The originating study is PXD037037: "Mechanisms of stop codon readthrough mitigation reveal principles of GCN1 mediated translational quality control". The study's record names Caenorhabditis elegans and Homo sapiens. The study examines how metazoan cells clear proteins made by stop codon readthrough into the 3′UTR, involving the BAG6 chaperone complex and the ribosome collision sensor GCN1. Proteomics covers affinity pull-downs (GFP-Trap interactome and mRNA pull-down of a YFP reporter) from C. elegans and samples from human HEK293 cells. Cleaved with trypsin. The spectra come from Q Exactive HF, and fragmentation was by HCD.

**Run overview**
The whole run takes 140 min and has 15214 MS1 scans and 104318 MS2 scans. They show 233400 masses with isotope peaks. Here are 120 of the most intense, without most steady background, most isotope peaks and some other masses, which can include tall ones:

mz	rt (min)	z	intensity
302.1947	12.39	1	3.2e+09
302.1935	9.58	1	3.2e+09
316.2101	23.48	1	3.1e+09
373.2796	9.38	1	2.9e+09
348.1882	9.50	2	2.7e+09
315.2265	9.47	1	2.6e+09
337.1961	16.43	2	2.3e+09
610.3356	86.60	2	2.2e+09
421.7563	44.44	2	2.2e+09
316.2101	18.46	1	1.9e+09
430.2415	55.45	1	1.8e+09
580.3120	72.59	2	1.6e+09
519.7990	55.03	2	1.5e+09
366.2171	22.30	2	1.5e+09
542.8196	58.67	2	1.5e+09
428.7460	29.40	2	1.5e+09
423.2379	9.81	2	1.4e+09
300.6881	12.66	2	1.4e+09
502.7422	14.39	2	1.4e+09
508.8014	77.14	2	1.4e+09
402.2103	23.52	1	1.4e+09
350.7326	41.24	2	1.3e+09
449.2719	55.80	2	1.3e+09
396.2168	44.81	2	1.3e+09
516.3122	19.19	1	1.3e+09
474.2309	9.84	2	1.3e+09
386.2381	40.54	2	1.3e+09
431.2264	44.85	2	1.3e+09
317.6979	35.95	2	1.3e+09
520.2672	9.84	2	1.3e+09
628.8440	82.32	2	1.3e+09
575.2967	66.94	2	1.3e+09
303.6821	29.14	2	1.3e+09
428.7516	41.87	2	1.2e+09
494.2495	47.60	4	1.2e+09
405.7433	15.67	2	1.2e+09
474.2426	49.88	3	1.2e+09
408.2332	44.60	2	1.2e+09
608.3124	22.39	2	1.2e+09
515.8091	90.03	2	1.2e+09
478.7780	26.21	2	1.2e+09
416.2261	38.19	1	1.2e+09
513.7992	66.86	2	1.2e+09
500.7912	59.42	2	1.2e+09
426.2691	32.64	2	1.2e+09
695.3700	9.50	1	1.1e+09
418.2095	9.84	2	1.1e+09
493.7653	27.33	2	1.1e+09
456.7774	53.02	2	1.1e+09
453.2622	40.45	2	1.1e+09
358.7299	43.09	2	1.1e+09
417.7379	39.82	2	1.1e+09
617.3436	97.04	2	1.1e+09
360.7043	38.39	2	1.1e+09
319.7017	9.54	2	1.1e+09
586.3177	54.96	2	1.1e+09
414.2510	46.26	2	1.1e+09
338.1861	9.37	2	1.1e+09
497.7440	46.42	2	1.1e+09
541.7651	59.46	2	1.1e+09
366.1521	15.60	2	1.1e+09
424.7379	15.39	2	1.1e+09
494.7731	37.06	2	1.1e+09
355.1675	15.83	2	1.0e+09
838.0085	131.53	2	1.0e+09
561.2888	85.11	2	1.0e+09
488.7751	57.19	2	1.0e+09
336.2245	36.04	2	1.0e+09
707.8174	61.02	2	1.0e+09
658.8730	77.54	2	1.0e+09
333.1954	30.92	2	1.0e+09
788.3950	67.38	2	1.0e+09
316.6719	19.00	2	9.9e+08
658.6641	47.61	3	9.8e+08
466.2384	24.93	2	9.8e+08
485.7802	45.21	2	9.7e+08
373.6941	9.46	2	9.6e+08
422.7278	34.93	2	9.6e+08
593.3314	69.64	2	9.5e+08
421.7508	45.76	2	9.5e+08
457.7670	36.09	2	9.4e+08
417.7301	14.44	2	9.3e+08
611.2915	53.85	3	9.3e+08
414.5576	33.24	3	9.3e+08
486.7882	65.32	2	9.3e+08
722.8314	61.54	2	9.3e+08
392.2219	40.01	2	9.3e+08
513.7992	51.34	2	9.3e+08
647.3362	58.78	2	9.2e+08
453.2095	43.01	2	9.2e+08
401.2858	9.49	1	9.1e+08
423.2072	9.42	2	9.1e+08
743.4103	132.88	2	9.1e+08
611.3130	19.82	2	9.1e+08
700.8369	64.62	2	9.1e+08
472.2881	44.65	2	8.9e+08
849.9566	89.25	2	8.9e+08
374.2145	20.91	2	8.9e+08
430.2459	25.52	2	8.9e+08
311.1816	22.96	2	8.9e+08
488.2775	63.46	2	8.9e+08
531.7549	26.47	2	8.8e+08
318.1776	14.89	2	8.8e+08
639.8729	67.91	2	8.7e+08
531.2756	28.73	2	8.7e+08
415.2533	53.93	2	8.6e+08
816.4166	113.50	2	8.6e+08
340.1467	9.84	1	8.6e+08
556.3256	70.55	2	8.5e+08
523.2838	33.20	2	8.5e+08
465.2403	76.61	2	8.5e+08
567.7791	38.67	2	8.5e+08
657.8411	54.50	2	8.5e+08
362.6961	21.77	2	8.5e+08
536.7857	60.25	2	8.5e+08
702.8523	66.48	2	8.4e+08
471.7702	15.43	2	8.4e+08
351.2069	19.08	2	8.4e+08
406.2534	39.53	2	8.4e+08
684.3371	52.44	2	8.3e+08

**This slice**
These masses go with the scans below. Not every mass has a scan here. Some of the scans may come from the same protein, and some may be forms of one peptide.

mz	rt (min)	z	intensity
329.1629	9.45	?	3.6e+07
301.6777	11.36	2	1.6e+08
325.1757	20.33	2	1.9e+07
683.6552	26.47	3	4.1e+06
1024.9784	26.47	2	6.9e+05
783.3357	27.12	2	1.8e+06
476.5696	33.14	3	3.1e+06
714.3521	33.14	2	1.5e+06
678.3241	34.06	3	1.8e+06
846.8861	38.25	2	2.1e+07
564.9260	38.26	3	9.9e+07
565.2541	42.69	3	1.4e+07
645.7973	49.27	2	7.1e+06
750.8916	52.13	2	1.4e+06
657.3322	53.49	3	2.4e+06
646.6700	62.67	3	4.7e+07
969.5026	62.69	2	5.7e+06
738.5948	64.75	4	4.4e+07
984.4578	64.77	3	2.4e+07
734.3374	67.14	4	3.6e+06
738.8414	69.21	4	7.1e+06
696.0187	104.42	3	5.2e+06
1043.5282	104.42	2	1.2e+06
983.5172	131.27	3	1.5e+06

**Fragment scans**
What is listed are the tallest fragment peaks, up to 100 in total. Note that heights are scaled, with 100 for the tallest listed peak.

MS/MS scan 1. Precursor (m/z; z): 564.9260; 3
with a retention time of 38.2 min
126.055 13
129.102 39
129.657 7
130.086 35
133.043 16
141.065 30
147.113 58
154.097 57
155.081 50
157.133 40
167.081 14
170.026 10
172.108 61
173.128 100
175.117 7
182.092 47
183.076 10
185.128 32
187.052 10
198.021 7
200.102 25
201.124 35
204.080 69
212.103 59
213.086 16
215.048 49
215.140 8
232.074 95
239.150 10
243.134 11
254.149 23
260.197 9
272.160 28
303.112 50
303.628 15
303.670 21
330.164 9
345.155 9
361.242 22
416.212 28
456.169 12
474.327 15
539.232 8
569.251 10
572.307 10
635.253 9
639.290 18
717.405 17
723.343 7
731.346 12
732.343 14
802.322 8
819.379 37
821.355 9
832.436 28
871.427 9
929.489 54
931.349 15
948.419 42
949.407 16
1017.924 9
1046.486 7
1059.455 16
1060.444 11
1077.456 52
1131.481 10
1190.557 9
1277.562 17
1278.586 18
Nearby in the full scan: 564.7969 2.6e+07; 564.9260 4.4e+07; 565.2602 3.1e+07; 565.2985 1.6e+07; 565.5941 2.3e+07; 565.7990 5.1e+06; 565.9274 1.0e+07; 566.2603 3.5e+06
Peak assignments: 147.113 [y1], 416.212 [y4], 572.307 [y5], 732.343 [y6], 819.379 [y7], 948.419 [y8], 1077.456 [y9], 539.232 [y9 2+], 1190.557 [y10], 731.346 [y13 2+], 232.074 [b2], 303.112 [b3], 1277.562 [b11], 639.290 [b11 2+], 129.102 [y1-H2O], 130.086 [y1-NH3], 1059.455 [y9-H2O], 1060.444 [y9-NH3], 204.080 [a2], 254.149 [int(ALS-H2O)], 272.160 [int(ALS)], 330.164 [int(SIE)], 345.155 [int(C(+57.02)AL)], 133.043 [imm C(cam)]
Putative IDs:
1. AC(+57.02)ALSIEESC(+57.02)RPGDK: 99%
Source protein: Succinate dehydrogenase [ubiquinone] flavoprotein subunit, mitochondrial (SDHA, P31040, Homo sapiens)

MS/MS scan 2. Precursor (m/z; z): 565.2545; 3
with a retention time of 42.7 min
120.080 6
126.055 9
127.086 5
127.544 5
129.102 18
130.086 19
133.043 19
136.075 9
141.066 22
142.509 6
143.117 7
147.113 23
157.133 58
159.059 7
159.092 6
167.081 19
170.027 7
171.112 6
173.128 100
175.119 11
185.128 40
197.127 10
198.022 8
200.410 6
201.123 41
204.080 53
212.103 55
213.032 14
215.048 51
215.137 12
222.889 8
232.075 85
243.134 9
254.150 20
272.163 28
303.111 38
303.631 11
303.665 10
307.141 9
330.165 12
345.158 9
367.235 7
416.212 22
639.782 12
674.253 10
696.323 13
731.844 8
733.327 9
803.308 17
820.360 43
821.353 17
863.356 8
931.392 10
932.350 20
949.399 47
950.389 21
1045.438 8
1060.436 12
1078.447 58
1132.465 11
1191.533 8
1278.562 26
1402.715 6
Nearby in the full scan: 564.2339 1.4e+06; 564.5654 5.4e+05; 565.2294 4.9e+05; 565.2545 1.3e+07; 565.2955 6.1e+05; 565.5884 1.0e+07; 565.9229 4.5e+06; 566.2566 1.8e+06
Peak assignments: no ion series assigned
Putative IDs: not identified

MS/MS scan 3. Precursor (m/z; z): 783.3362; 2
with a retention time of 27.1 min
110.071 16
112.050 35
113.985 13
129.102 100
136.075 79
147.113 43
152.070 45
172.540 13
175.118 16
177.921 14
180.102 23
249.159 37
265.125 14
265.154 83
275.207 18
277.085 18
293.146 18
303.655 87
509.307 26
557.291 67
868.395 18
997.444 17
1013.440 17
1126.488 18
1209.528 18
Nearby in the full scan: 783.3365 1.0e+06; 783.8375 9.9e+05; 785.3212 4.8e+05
Peak assignments: no ion series assigned
Putative IDs: no confident match

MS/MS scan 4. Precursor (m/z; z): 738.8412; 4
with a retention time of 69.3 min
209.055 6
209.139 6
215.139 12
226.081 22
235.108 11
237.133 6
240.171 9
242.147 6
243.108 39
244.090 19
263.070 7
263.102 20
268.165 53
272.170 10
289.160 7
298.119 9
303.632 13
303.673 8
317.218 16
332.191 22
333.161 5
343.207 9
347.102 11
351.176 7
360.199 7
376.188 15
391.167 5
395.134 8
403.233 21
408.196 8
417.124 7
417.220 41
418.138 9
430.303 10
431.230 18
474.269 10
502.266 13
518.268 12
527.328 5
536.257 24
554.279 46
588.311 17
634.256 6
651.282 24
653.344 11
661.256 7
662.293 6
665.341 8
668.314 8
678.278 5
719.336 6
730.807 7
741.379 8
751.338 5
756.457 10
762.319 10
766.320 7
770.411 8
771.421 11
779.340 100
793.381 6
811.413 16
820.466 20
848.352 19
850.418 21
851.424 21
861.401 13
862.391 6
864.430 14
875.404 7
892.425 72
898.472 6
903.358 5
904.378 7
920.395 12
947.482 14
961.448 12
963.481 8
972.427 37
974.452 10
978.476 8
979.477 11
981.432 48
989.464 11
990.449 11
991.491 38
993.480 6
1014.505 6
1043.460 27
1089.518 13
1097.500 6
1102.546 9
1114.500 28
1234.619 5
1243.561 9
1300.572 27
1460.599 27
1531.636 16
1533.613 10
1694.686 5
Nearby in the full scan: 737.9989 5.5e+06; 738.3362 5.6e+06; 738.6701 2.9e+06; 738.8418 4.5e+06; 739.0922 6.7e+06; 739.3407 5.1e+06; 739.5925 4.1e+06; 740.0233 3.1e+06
Peak assignments: no ion series assigned
Putative IDs: no confident match

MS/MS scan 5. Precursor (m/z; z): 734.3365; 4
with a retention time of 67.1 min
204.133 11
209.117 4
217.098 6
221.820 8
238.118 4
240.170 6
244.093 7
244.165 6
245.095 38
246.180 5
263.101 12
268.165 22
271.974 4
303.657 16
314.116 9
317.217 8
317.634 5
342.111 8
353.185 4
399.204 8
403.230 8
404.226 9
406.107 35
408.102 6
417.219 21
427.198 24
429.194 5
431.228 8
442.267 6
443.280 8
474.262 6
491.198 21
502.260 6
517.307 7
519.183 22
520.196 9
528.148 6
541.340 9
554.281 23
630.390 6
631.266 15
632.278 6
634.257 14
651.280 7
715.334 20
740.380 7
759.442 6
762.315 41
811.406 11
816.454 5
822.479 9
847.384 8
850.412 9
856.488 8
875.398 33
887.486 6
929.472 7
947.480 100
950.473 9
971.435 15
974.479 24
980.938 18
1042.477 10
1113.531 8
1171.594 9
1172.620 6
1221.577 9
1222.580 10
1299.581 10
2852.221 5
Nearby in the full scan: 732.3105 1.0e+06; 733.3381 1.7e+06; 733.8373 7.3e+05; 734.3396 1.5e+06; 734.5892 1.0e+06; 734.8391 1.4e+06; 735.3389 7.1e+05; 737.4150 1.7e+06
Peak assignments: 417.219 [y4], 209.117 [y4 2+], 554.281 [y5], 740.380 [y7], 811.406 [y8], 971.435 [y9], 1042.477 [y10], 1113.531 [y11], 1299.581 [y13], 980.938 [y19 2+], 634.257 [b6], 317.634 [b6 2+], 762.315 [b7], 875.398 [b8], 974.479 [b9], 429.194 [b8-H2O 2+], 268.165 [int(PGL)], 431.228 [int(PGLY)]
Putative IDs:
1. HVN(-17.03)GQDQIVPGLYAC(+57.02)GEAAC(+57.02)ASVHGANR: 20%
2. HVNGQ(-17.03)DQIVPGLYAC(+57.02)GEAAC(+57.02)ASVHGANR: 10%
3. HVNGQDQ(-17.03)IVPGLYAC(+57.02)GEAAC(+57.02)ASVHGANR: 5%
Source protein: Succinate dehydrogenase [ubiquinone] flavoprotein subunit, mitochondrial (SDHA, P31040, Homo sapiens), if the peptide is right

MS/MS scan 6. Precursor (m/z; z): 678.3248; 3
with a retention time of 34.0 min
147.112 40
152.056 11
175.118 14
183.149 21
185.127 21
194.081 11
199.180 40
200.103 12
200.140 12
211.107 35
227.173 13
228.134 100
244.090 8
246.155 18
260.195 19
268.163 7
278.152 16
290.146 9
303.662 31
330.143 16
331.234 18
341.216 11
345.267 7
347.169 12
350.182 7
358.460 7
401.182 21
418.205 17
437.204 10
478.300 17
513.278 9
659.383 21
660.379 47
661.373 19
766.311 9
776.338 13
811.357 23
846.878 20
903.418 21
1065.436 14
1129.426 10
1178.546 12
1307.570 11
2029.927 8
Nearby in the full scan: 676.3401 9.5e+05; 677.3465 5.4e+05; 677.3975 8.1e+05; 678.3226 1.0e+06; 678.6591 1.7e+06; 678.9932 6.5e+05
Peak assignments: 147.112 [y1], 278.152 [y2], 1178.546 [y9], 811.357 [y13 2+], 846.878 [y14 2+], 903.418 [y15 2+], 228.134 [b2], 341.216 [b3], 211.107 [b2-NH3], 200.140 [a2]
Putative IDs:
1. VQIAANEETQEREEQMK: 90%
Source protein: Nuclear autoantigenic sperm protein (NASP, P49321, Homo sapiens)

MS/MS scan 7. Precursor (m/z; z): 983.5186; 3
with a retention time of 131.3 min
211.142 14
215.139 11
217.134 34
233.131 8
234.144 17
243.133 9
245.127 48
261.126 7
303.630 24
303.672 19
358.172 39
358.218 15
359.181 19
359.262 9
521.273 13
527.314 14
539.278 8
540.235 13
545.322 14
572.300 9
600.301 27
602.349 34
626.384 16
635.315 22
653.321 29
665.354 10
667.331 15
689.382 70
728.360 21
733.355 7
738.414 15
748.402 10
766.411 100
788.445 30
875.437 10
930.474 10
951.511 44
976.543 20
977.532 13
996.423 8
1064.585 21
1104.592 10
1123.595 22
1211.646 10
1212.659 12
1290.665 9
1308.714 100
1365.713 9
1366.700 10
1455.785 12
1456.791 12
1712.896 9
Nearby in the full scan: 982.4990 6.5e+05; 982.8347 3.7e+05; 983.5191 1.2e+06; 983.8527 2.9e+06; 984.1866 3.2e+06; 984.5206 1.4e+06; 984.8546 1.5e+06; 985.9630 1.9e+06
Peak assignments: 234.144 [y2], 545.322 [y5], 602.349 [y6], 689.382 [y7], 788.445 [y8], 951.511 [y9], 1064.585 [y10], 1211.646 [y11], 1308.714 [y12], 1455.785 [y13], 1712.896 [y15], 540.235 [b5], 653.321 [b6], 766.411 [b7], 976.543 [b9], 1123.595 [b10], 1365.713 [b12], 527.314 [y5-H2O], 635.315 [b6-H2O], 748.402 [b7-H2O], 738.414 [a7], 977.532 [precursor-H2O 3+], 211.142 [int(LP)], 215.139 [int(TL)], 217.134 [int(FP-CO)], 233.131 [int(LM(+15.99)-CO)], 243.133 [int(LE)], 245.127 [int(FP)], 261.126 [int(LM(+15.99))], 521.273 [int(PFLY)], 600.301 [int(PLM(+15.99)LE)], 728.360 [int(PLM(+15.99)LEQ)], 1212.659 [y11 M+1], 1456.791 [y13 M+1]
Putative IDs:
1. VSEHSLLPLM(+15.99)LEQFPFLYVSGPTLSK: 99%
Source protein: Centrosomal protein of 95 kDa (CEP95, Q96GE4, Homo sapiens)

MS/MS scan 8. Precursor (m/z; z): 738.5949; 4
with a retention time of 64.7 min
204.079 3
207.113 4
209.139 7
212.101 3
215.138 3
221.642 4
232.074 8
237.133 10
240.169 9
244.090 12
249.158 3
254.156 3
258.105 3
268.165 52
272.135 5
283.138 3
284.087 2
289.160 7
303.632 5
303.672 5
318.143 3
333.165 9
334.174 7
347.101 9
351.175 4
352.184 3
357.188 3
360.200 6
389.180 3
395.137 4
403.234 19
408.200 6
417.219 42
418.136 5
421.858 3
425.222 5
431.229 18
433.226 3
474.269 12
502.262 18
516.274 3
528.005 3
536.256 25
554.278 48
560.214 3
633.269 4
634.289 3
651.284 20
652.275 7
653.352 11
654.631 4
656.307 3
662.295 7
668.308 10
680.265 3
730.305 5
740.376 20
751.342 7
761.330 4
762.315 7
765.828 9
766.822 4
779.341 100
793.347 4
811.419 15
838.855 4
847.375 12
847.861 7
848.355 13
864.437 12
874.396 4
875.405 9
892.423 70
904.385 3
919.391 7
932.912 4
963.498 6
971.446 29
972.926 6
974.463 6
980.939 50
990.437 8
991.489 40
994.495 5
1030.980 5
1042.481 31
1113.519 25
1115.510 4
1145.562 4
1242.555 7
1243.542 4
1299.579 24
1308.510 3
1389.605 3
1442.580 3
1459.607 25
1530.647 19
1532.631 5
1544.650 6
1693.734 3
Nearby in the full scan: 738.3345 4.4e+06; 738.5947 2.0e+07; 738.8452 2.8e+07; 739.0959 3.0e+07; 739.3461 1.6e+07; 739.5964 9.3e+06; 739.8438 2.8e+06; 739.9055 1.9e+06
Peak assignments: 289.160 [y2], 360.200 [y3], 417.219 [y4], 554.278 [y5], 653.352 [y6], 740.376 [y7], 811.419 [y8], 971.446 [y9], 1042.481 [y10], 1113.519 [y11], 1242.555 [y12], 1299.579 [y13], 1459.607 [y14], 730.305 [y14 2+], 1530.647 [y15], 765.828 [y15 2+], 1693.734 [y16], 980.939 [y19 2+], 237.133 [b2], 351.175 [b3], 408.200 [b4], 536.256 [b5], 651.284 [b6], 779.341 [b7], 892.423 [b8], 991.489 [b9], 1145.562 [b11], 272.135 [y2-NH3], 1442.580 [y14-NH3], 838.855 [y16-NH3 2+], 333.165 [b3-H2O], 633.269 [b6-H2O], 761.330 [b7-H2O], 762.315 [b7-NH3], 875.405 [b8-NH3], 974.463 [b9-NH3], 209.139 [a2], 751.342 [a7], 963.498 [a9], 204.079 [int(AC(+57.02)-CO)], 232.074 [int(AC(+57.02))], 244.090 [int(QD)], 268.165 [int(PGL)], 334.174 [int(GLY)], 347.101 [int(C(+57.02)GE)], 395.137 [int(YAC(+57.02))], 418.136 [int(AC(+57.02)GE)], 431.229 [int(PGLY)], 502.262 [int(PGLYA)], 662.295 [int(PGLYAC(+57.02))]
Putative IDs:
1. HVNGQDQIVPGLYAC(+57.02)GEAAC(+57.02)ASVHGANR: 99%
Source protein: Succinate dehydrogenase [ubiquinone] flavoprotein subunit, mitochondrial (SDHA, P31040, Homo sapiens)

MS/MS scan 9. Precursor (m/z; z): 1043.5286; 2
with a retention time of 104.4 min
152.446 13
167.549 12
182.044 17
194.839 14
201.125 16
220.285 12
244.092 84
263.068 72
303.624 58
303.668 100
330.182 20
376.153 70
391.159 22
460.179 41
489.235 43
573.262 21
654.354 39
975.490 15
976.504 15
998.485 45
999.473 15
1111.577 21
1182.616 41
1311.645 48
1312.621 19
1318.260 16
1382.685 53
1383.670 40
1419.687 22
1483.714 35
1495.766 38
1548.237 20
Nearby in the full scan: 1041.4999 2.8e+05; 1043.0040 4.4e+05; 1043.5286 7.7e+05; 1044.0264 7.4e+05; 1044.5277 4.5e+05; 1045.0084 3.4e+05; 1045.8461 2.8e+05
Peak assignments: 654.354 [y5], 998.485 [y8], 1111.577 [y9], 1182.616 [y10], 1311.645 [y11], 1382.685 [y12], 1495.766 [y13], 244.092 [b2], 391.159 [b3], 460.179 [b4-H2O], 573.262 [b5-H2O], 201.125 [int(SL)]
Putative IDs:
1. DQFSLLAEAISQEHQELK: 99%
Source protein: Centrosomal protein of 95 kDa (CEP95, Q96GE4, Homo sapiens)

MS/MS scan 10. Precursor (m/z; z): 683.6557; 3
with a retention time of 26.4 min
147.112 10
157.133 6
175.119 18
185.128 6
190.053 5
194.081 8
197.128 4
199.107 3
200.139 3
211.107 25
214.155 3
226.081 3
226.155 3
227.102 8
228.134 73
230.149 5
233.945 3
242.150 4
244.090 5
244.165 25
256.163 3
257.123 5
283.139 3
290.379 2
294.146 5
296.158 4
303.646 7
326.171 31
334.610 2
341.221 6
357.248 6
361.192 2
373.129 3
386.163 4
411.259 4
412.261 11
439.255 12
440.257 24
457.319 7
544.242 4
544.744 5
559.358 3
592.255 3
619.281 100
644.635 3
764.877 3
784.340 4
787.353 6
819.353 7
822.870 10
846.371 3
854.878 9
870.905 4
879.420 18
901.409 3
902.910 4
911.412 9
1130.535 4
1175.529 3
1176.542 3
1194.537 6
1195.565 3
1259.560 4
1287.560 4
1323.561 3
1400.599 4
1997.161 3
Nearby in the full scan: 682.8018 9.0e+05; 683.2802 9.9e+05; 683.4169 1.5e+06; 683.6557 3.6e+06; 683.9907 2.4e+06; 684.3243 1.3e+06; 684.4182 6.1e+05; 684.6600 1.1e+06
Relative to scan 6, the neutral mass is about 15.99 Da heavier. The peaks in common include that scan's b2, b3 and y1. Moved by the same mass, divided by the ion's charge: scan 6's y2 to 294.146, y9 to 1194.537, y13 2+ to 819.353, y14 2+ to 854.878, y15 2+ to 911.412.
Peak assignments: 147.112 [y1], 294.146 [y2], 1194.537 [y9], 1323.561 [y10], 819.353 [y13 2+], 854.878 [y14 2+], 911.412 [y15 2+], 228.134 [b2], 341.221 [b3], 412.261 [b4], 230.149 [y2-CH4SO], 1130.535 [y9-CH4SO], 1176.542 [y9-H2O], 787.353 [y13-CH4SO 2+], 822.870 [y14-CH4SO 2+], 846.371 [y14-NH3 2+], 879.420 [y15-CH4SO 2+], 902.910 [y15-NH3 2+], 211.107 [b2-NH3], 1195.565 [b11-H2O], 200.139 [a2], 256.163 [int(IAA)], 257.123 [int(AAN)], 386.163 [int(AANE)]
Putative IDs:
1. VQIAANEETQEREEQM(+15.99)K: 90%
Source protein: Nuclear autoantigenic sperm protein (NASP, P49321, Homo sapiens)

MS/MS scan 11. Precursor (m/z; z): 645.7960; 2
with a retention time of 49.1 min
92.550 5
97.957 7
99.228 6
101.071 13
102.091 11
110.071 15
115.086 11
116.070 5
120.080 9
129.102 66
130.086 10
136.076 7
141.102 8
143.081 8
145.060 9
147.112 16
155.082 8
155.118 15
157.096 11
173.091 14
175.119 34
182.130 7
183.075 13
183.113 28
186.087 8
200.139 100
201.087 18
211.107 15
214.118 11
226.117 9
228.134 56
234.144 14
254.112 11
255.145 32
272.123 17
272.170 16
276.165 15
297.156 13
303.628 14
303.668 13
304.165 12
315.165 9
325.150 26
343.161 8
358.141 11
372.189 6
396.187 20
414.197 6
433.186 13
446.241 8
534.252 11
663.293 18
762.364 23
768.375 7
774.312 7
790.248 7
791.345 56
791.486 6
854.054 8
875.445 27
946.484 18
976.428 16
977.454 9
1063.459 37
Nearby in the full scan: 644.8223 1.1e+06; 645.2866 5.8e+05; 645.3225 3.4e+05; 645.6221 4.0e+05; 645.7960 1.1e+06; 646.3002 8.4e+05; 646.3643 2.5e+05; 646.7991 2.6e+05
Peak assignments: 175.119 [y1], 791.345 [y6], 976.428 [y8], 1063.459 [y9], 228.134 [b2], 315.165 [b3], 372.189 [b4], 211.107 [b2-NH3], 297.156 [b3-H2O], 200.139 [a2], 101.071 [imm Q], 120.080 [imm F]
Putative IDs:
1. NLSGQPN(+0.98)FPC(+57.02)R: 30%
Source protein: Transmembrane 9 superfamily member 3 (TM9SF3, Q9HD45, Homo sapiens), if the peptide is right

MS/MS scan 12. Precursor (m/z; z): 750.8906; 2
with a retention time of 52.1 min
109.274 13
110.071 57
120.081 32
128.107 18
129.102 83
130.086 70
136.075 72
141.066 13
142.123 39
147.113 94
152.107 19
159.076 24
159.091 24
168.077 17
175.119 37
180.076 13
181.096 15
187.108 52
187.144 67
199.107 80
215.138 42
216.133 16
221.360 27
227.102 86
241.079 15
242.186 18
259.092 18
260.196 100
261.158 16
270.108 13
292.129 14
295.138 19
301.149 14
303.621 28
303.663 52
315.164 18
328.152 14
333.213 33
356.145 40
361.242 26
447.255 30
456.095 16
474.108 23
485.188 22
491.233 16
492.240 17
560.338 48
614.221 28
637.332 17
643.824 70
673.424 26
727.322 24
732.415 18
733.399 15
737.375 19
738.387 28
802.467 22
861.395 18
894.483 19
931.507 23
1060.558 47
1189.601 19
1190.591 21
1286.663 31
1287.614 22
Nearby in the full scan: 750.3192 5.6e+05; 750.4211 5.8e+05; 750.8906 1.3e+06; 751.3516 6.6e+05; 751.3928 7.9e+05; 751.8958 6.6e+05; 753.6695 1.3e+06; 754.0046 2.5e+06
Peak assignments: 147.113 [y1], 333.213 [y2], 447.255 [y3], 560.338 [y4], 673.424 [y5], 802.467 [y6], 931.507 [y7], 1060.558 [y8], 1189.601 [y9], 643.824 [y10 2+], 215.138 [b2], 129.102 [y1-H2O], 130.086 [y1-NH3], 187.144 [a2], 328.152 [int(TPE)], 356.145 [int(PEE)], 485.188 [int(PEEE)]
Putative IDs:
1. LTPEEEEILNK(+58.01)K: 75%
Source protein: Small ribosomal subunit protein eS8 (RPS8, P62241, Homo sapiens), if the peptide is right

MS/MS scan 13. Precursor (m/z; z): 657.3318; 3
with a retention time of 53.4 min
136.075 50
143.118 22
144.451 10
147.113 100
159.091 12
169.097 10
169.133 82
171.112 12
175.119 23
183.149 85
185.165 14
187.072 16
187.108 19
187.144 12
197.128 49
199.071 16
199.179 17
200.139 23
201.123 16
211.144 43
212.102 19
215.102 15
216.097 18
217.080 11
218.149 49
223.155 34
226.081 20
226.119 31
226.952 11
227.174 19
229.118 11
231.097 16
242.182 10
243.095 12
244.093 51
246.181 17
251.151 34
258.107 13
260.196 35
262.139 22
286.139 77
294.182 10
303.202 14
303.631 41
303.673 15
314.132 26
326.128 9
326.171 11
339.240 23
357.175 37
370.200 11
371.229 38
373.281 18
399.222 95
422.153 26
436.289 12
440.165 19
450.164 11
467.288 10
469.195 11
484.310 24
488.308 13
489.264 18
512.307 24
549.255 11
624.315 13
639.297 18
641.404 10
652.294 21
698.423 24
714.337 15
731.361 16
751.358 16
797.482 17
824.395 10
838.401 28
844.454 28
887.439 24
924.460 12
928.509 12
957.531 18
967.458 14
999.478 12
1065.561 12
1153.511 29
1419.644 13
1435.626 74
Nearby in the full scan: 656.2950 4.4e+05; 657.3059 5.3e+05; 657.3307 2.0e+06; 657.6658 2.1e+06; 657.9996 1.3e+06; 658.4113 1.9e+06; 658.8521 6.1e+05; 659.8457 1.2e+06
Peak assignments: 147.113 [y1], 262.139 [y2], 489.264 [y4], 652.294 [y5], 751.358 [y6], 838.401 [y7], 967.458 [y8], 1153.511 [y10], 1435.626 [y13], 887.439 [y16 2+], 624.315 [y17 3+], 197.128 [b2], 294.182 [b3], 169.133 [a2], 258.107 [int(AGE)], 339.240 [int(PIK)], 436.289 [int(PPIK)]
Putative IDs:
1. VPPIKPNAGEESVM(+31.99)NLDK: 90%
Source protein: Succinate dehydrogenase [ubiquinone] flavoprotein subunit, mitochondrial (SDHA, P31040, Homo sapiens)

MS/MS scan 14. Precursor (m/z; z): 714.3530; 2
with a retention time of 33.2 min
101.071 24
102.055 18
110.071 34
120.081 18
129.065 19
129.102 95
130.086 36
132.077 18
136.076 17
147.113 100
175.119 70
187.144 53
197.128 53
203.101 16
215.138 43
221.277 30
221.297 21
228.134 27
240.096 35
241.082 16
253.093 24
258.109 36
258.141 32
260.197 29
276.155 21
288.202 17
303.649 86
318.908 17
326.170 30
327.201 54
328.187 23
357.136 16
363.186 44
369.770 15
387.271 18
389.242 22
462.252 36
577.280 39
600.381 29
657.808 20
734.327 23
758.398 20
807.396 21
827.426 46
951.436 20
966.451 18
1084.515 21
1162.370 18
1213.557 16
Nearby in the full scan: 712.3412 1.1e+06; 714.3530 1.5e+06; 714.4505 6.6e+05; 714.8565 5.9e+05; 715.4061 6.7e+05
Peak assignments: 147.113 [y1], 276.155 [y2], 363.186 [y3], 462.252 [y4], 577.280 [y5], 827.426 [y7], 1084.515 [y9], 1213.557 [y10], 657.808 [y11 2+], 215.138 [b2], 966.451 [b8], 129.102 [y1-H2O], 130.086 [y1-NH3], 258.141 [y2-H2O], 197.128 [b2-H2O], 326.170 [b3-H2O], 187.144 [a2], 240.096 [int(EQ-H2O)], 253.093 [int(HD)], 258.109 [int(EQ)], 101.071 [imm Q], 102.055 [imm E], 110.071 [imm H]
Putative IDs:
1. LTEQELHDVSEK: 99%
Source protein: Centrosomal protein of 95 kDa (CEP95, Q96GE4, Homo sapiens)

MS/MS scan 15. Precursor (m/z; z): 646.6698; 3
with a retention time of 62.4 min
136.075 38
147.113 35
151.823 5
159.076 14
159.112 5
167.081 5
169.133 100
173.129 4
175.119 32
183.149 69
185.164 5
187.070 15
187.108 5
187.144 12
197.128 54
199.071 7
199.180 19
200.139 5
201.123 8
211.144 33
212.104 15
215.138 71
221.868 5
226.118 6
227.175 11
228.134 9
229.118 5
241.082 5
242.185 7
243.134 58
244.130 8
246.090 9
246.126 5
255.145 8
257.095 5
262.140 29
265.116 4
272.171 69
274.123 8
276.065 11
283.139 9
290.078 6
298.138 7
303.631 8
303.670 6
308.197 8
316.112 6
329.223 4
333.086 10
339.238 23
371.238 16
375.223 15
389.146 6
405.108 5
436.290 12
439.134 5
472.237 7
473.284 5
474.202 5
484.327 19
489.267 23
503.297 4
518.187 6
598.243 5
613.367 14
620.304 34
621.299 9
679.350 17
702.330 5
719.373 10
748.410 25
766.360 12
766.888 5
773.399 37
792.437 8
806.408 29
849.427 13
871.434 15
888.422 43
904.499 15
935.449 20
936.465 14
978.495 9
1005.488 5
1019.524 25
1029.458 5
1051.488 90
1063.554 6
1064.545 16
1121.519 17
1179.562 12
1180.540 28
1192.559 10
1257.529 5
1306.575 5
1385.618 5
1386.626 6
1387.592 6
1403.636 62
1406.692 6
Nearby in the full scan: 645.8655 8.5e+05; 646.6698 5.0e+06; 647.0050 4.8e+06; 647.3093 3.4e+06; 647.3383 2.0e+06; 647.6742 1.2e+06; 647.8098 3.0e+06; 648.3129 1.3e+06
Relative to scan 13, this peptide measures about 31.99 Da lighter. The peaks in common include scan 13's b2, y1, y2 and y4. Moved by the same mass: scan 13's y5 to 620.304, y6 to 719.373, y7 to 806.408, y10 to 1121.519, y13 to 1403.636.
Peak assignments: 147.113 [y1], 262.140 [y2], 375.223 [y3], 489.267 [y4], 620.304 [y5], 719.373 [y6], 806.408 [y7], 935.449 [y8], 1121.519 [y10], 1192.559 [y11], 1306.575 [y12], 1403.636 [y13], 702.330 [y13 2+], 766.360 [y14 2+], 871.434 [y16 2+], 197.128 [b2], 244.130 [y2-H2O], 472.237 [y4-NH3], 1385.618 [y13-H2O], 1386.626 [y13-NH3], 308.197 [b6-NH3 2+], 773.399 [b15-H2O 2+], 169.133 [a2], 283.139 [int(PNA)], 316.112 [int(GEE)], 339.238 [int(PIK)], 436.290 [int(PPIK)], 474.202 [int(MNLD)], 598.243 [int(PNAGEE)]
Putative IDs:
1. VPPIKPNAGEESVMNLDK: 99%
Source protein: Succinate dehydrogenase [ubiquinone] flavoprotein subunit, mitochondrial (SDHA, P31040, Homo sapiens)
Another precursor seems to contribute: IC(+57.02)DGVQFGAGIR, 2+, precursor 646.82. Ions: 175.119 [y1], 274.123 [b2], 389.146 [b3], 473.284 [y5], 748.410 [y7], 904.499 [y9], 1019.524 [y10], 1179.562 [y11]

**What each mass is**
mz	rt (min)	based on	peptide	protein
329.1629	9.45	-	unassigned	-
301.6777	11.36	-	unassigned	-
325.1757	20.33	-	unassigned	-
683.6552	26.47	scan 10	VQIAANEETQEREEQM(+15.99)K	NASP
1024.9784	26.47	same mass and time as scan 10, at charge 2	VQIAANEETQEREEQM(+15.99)K	NASP
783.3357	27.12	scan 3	unassigned	-
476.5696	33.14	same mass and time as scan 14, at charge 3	LTEQELHDVSEK	CEP95
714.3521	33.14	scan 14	LTEQELHDVSEK	CEP95
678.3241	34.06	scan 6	VQIAANEETQEREEQMK	NASP
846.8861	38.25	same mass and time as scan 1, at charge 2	AC(+57.02)ALSIEESC(+57.02)RPGDK	SDHA
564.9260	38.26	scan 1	AC(+57.02)ALSIEESC(+57.02)RPGDK	SDHA
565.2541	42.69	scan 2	unassigned	-
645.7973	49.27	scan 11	NLSGQPN(+0.98)FPC(+57.02)R (only a guess)	TM9SF3, if the peptide is right
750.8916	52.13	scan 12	LTPEEEEILNK(+58.01)K (uncertain)	RPS8, if the peptide is right
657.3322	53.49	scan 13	VPPIKPNAGEESVM(+31.99)NLDK	SDHA
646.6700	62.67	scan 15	VPPIKPNAGEESVMNLDK	SDHA
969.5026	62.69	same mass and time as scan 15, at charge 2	VPPIKPNAGEESVMNLDK	SDHA
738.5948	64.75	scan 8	HVNGQDQIVPGLYAC(+57.02)GEAAC(+57.02)ASVHGANR	SDHA
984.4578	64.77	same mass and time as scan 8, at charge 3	HVNGQDQIVPGLYAC(+57.02)GEAAC(+57.02)ASVHGANR	SDHA
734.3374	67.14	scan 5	HVN(-17.03)GQDQIVPGLYAC(+57.02)GEAAC(+57.02)ASVHGANR (only a guess)	SDHA, if the peptide is right
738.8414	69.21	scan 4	unassigned	-
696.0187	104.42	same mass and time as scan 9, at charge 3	DQFSLLAEAISQEHQELK	CEP95
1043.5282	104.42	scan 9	DQFSLLAEAISQEHQELK	CEP95
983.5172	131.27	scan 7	VSEHSLLPLM(+15.99)LEQFPFLYVSGPTLSK	CEP95

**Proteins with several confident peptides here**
- Scans 1, 8, 13 and 15: 3 peptides of Succinate dehydrogenase [ubiquinone] flavoprotein subunit, mitochondrial (SDHA, P31040, Homo sapiens). These scans cover residues 424-451 and 466-498 of its 664 residues. Scan 5 may belong here too.
- Scans 7, 9 and 14: 3 peptides of Centrosomal protein of 95 kDa (CEP95, Q96GE4, Homo sapiens). These scans cover residues 363-374, 560-585 and 738-755 of its 821 residues.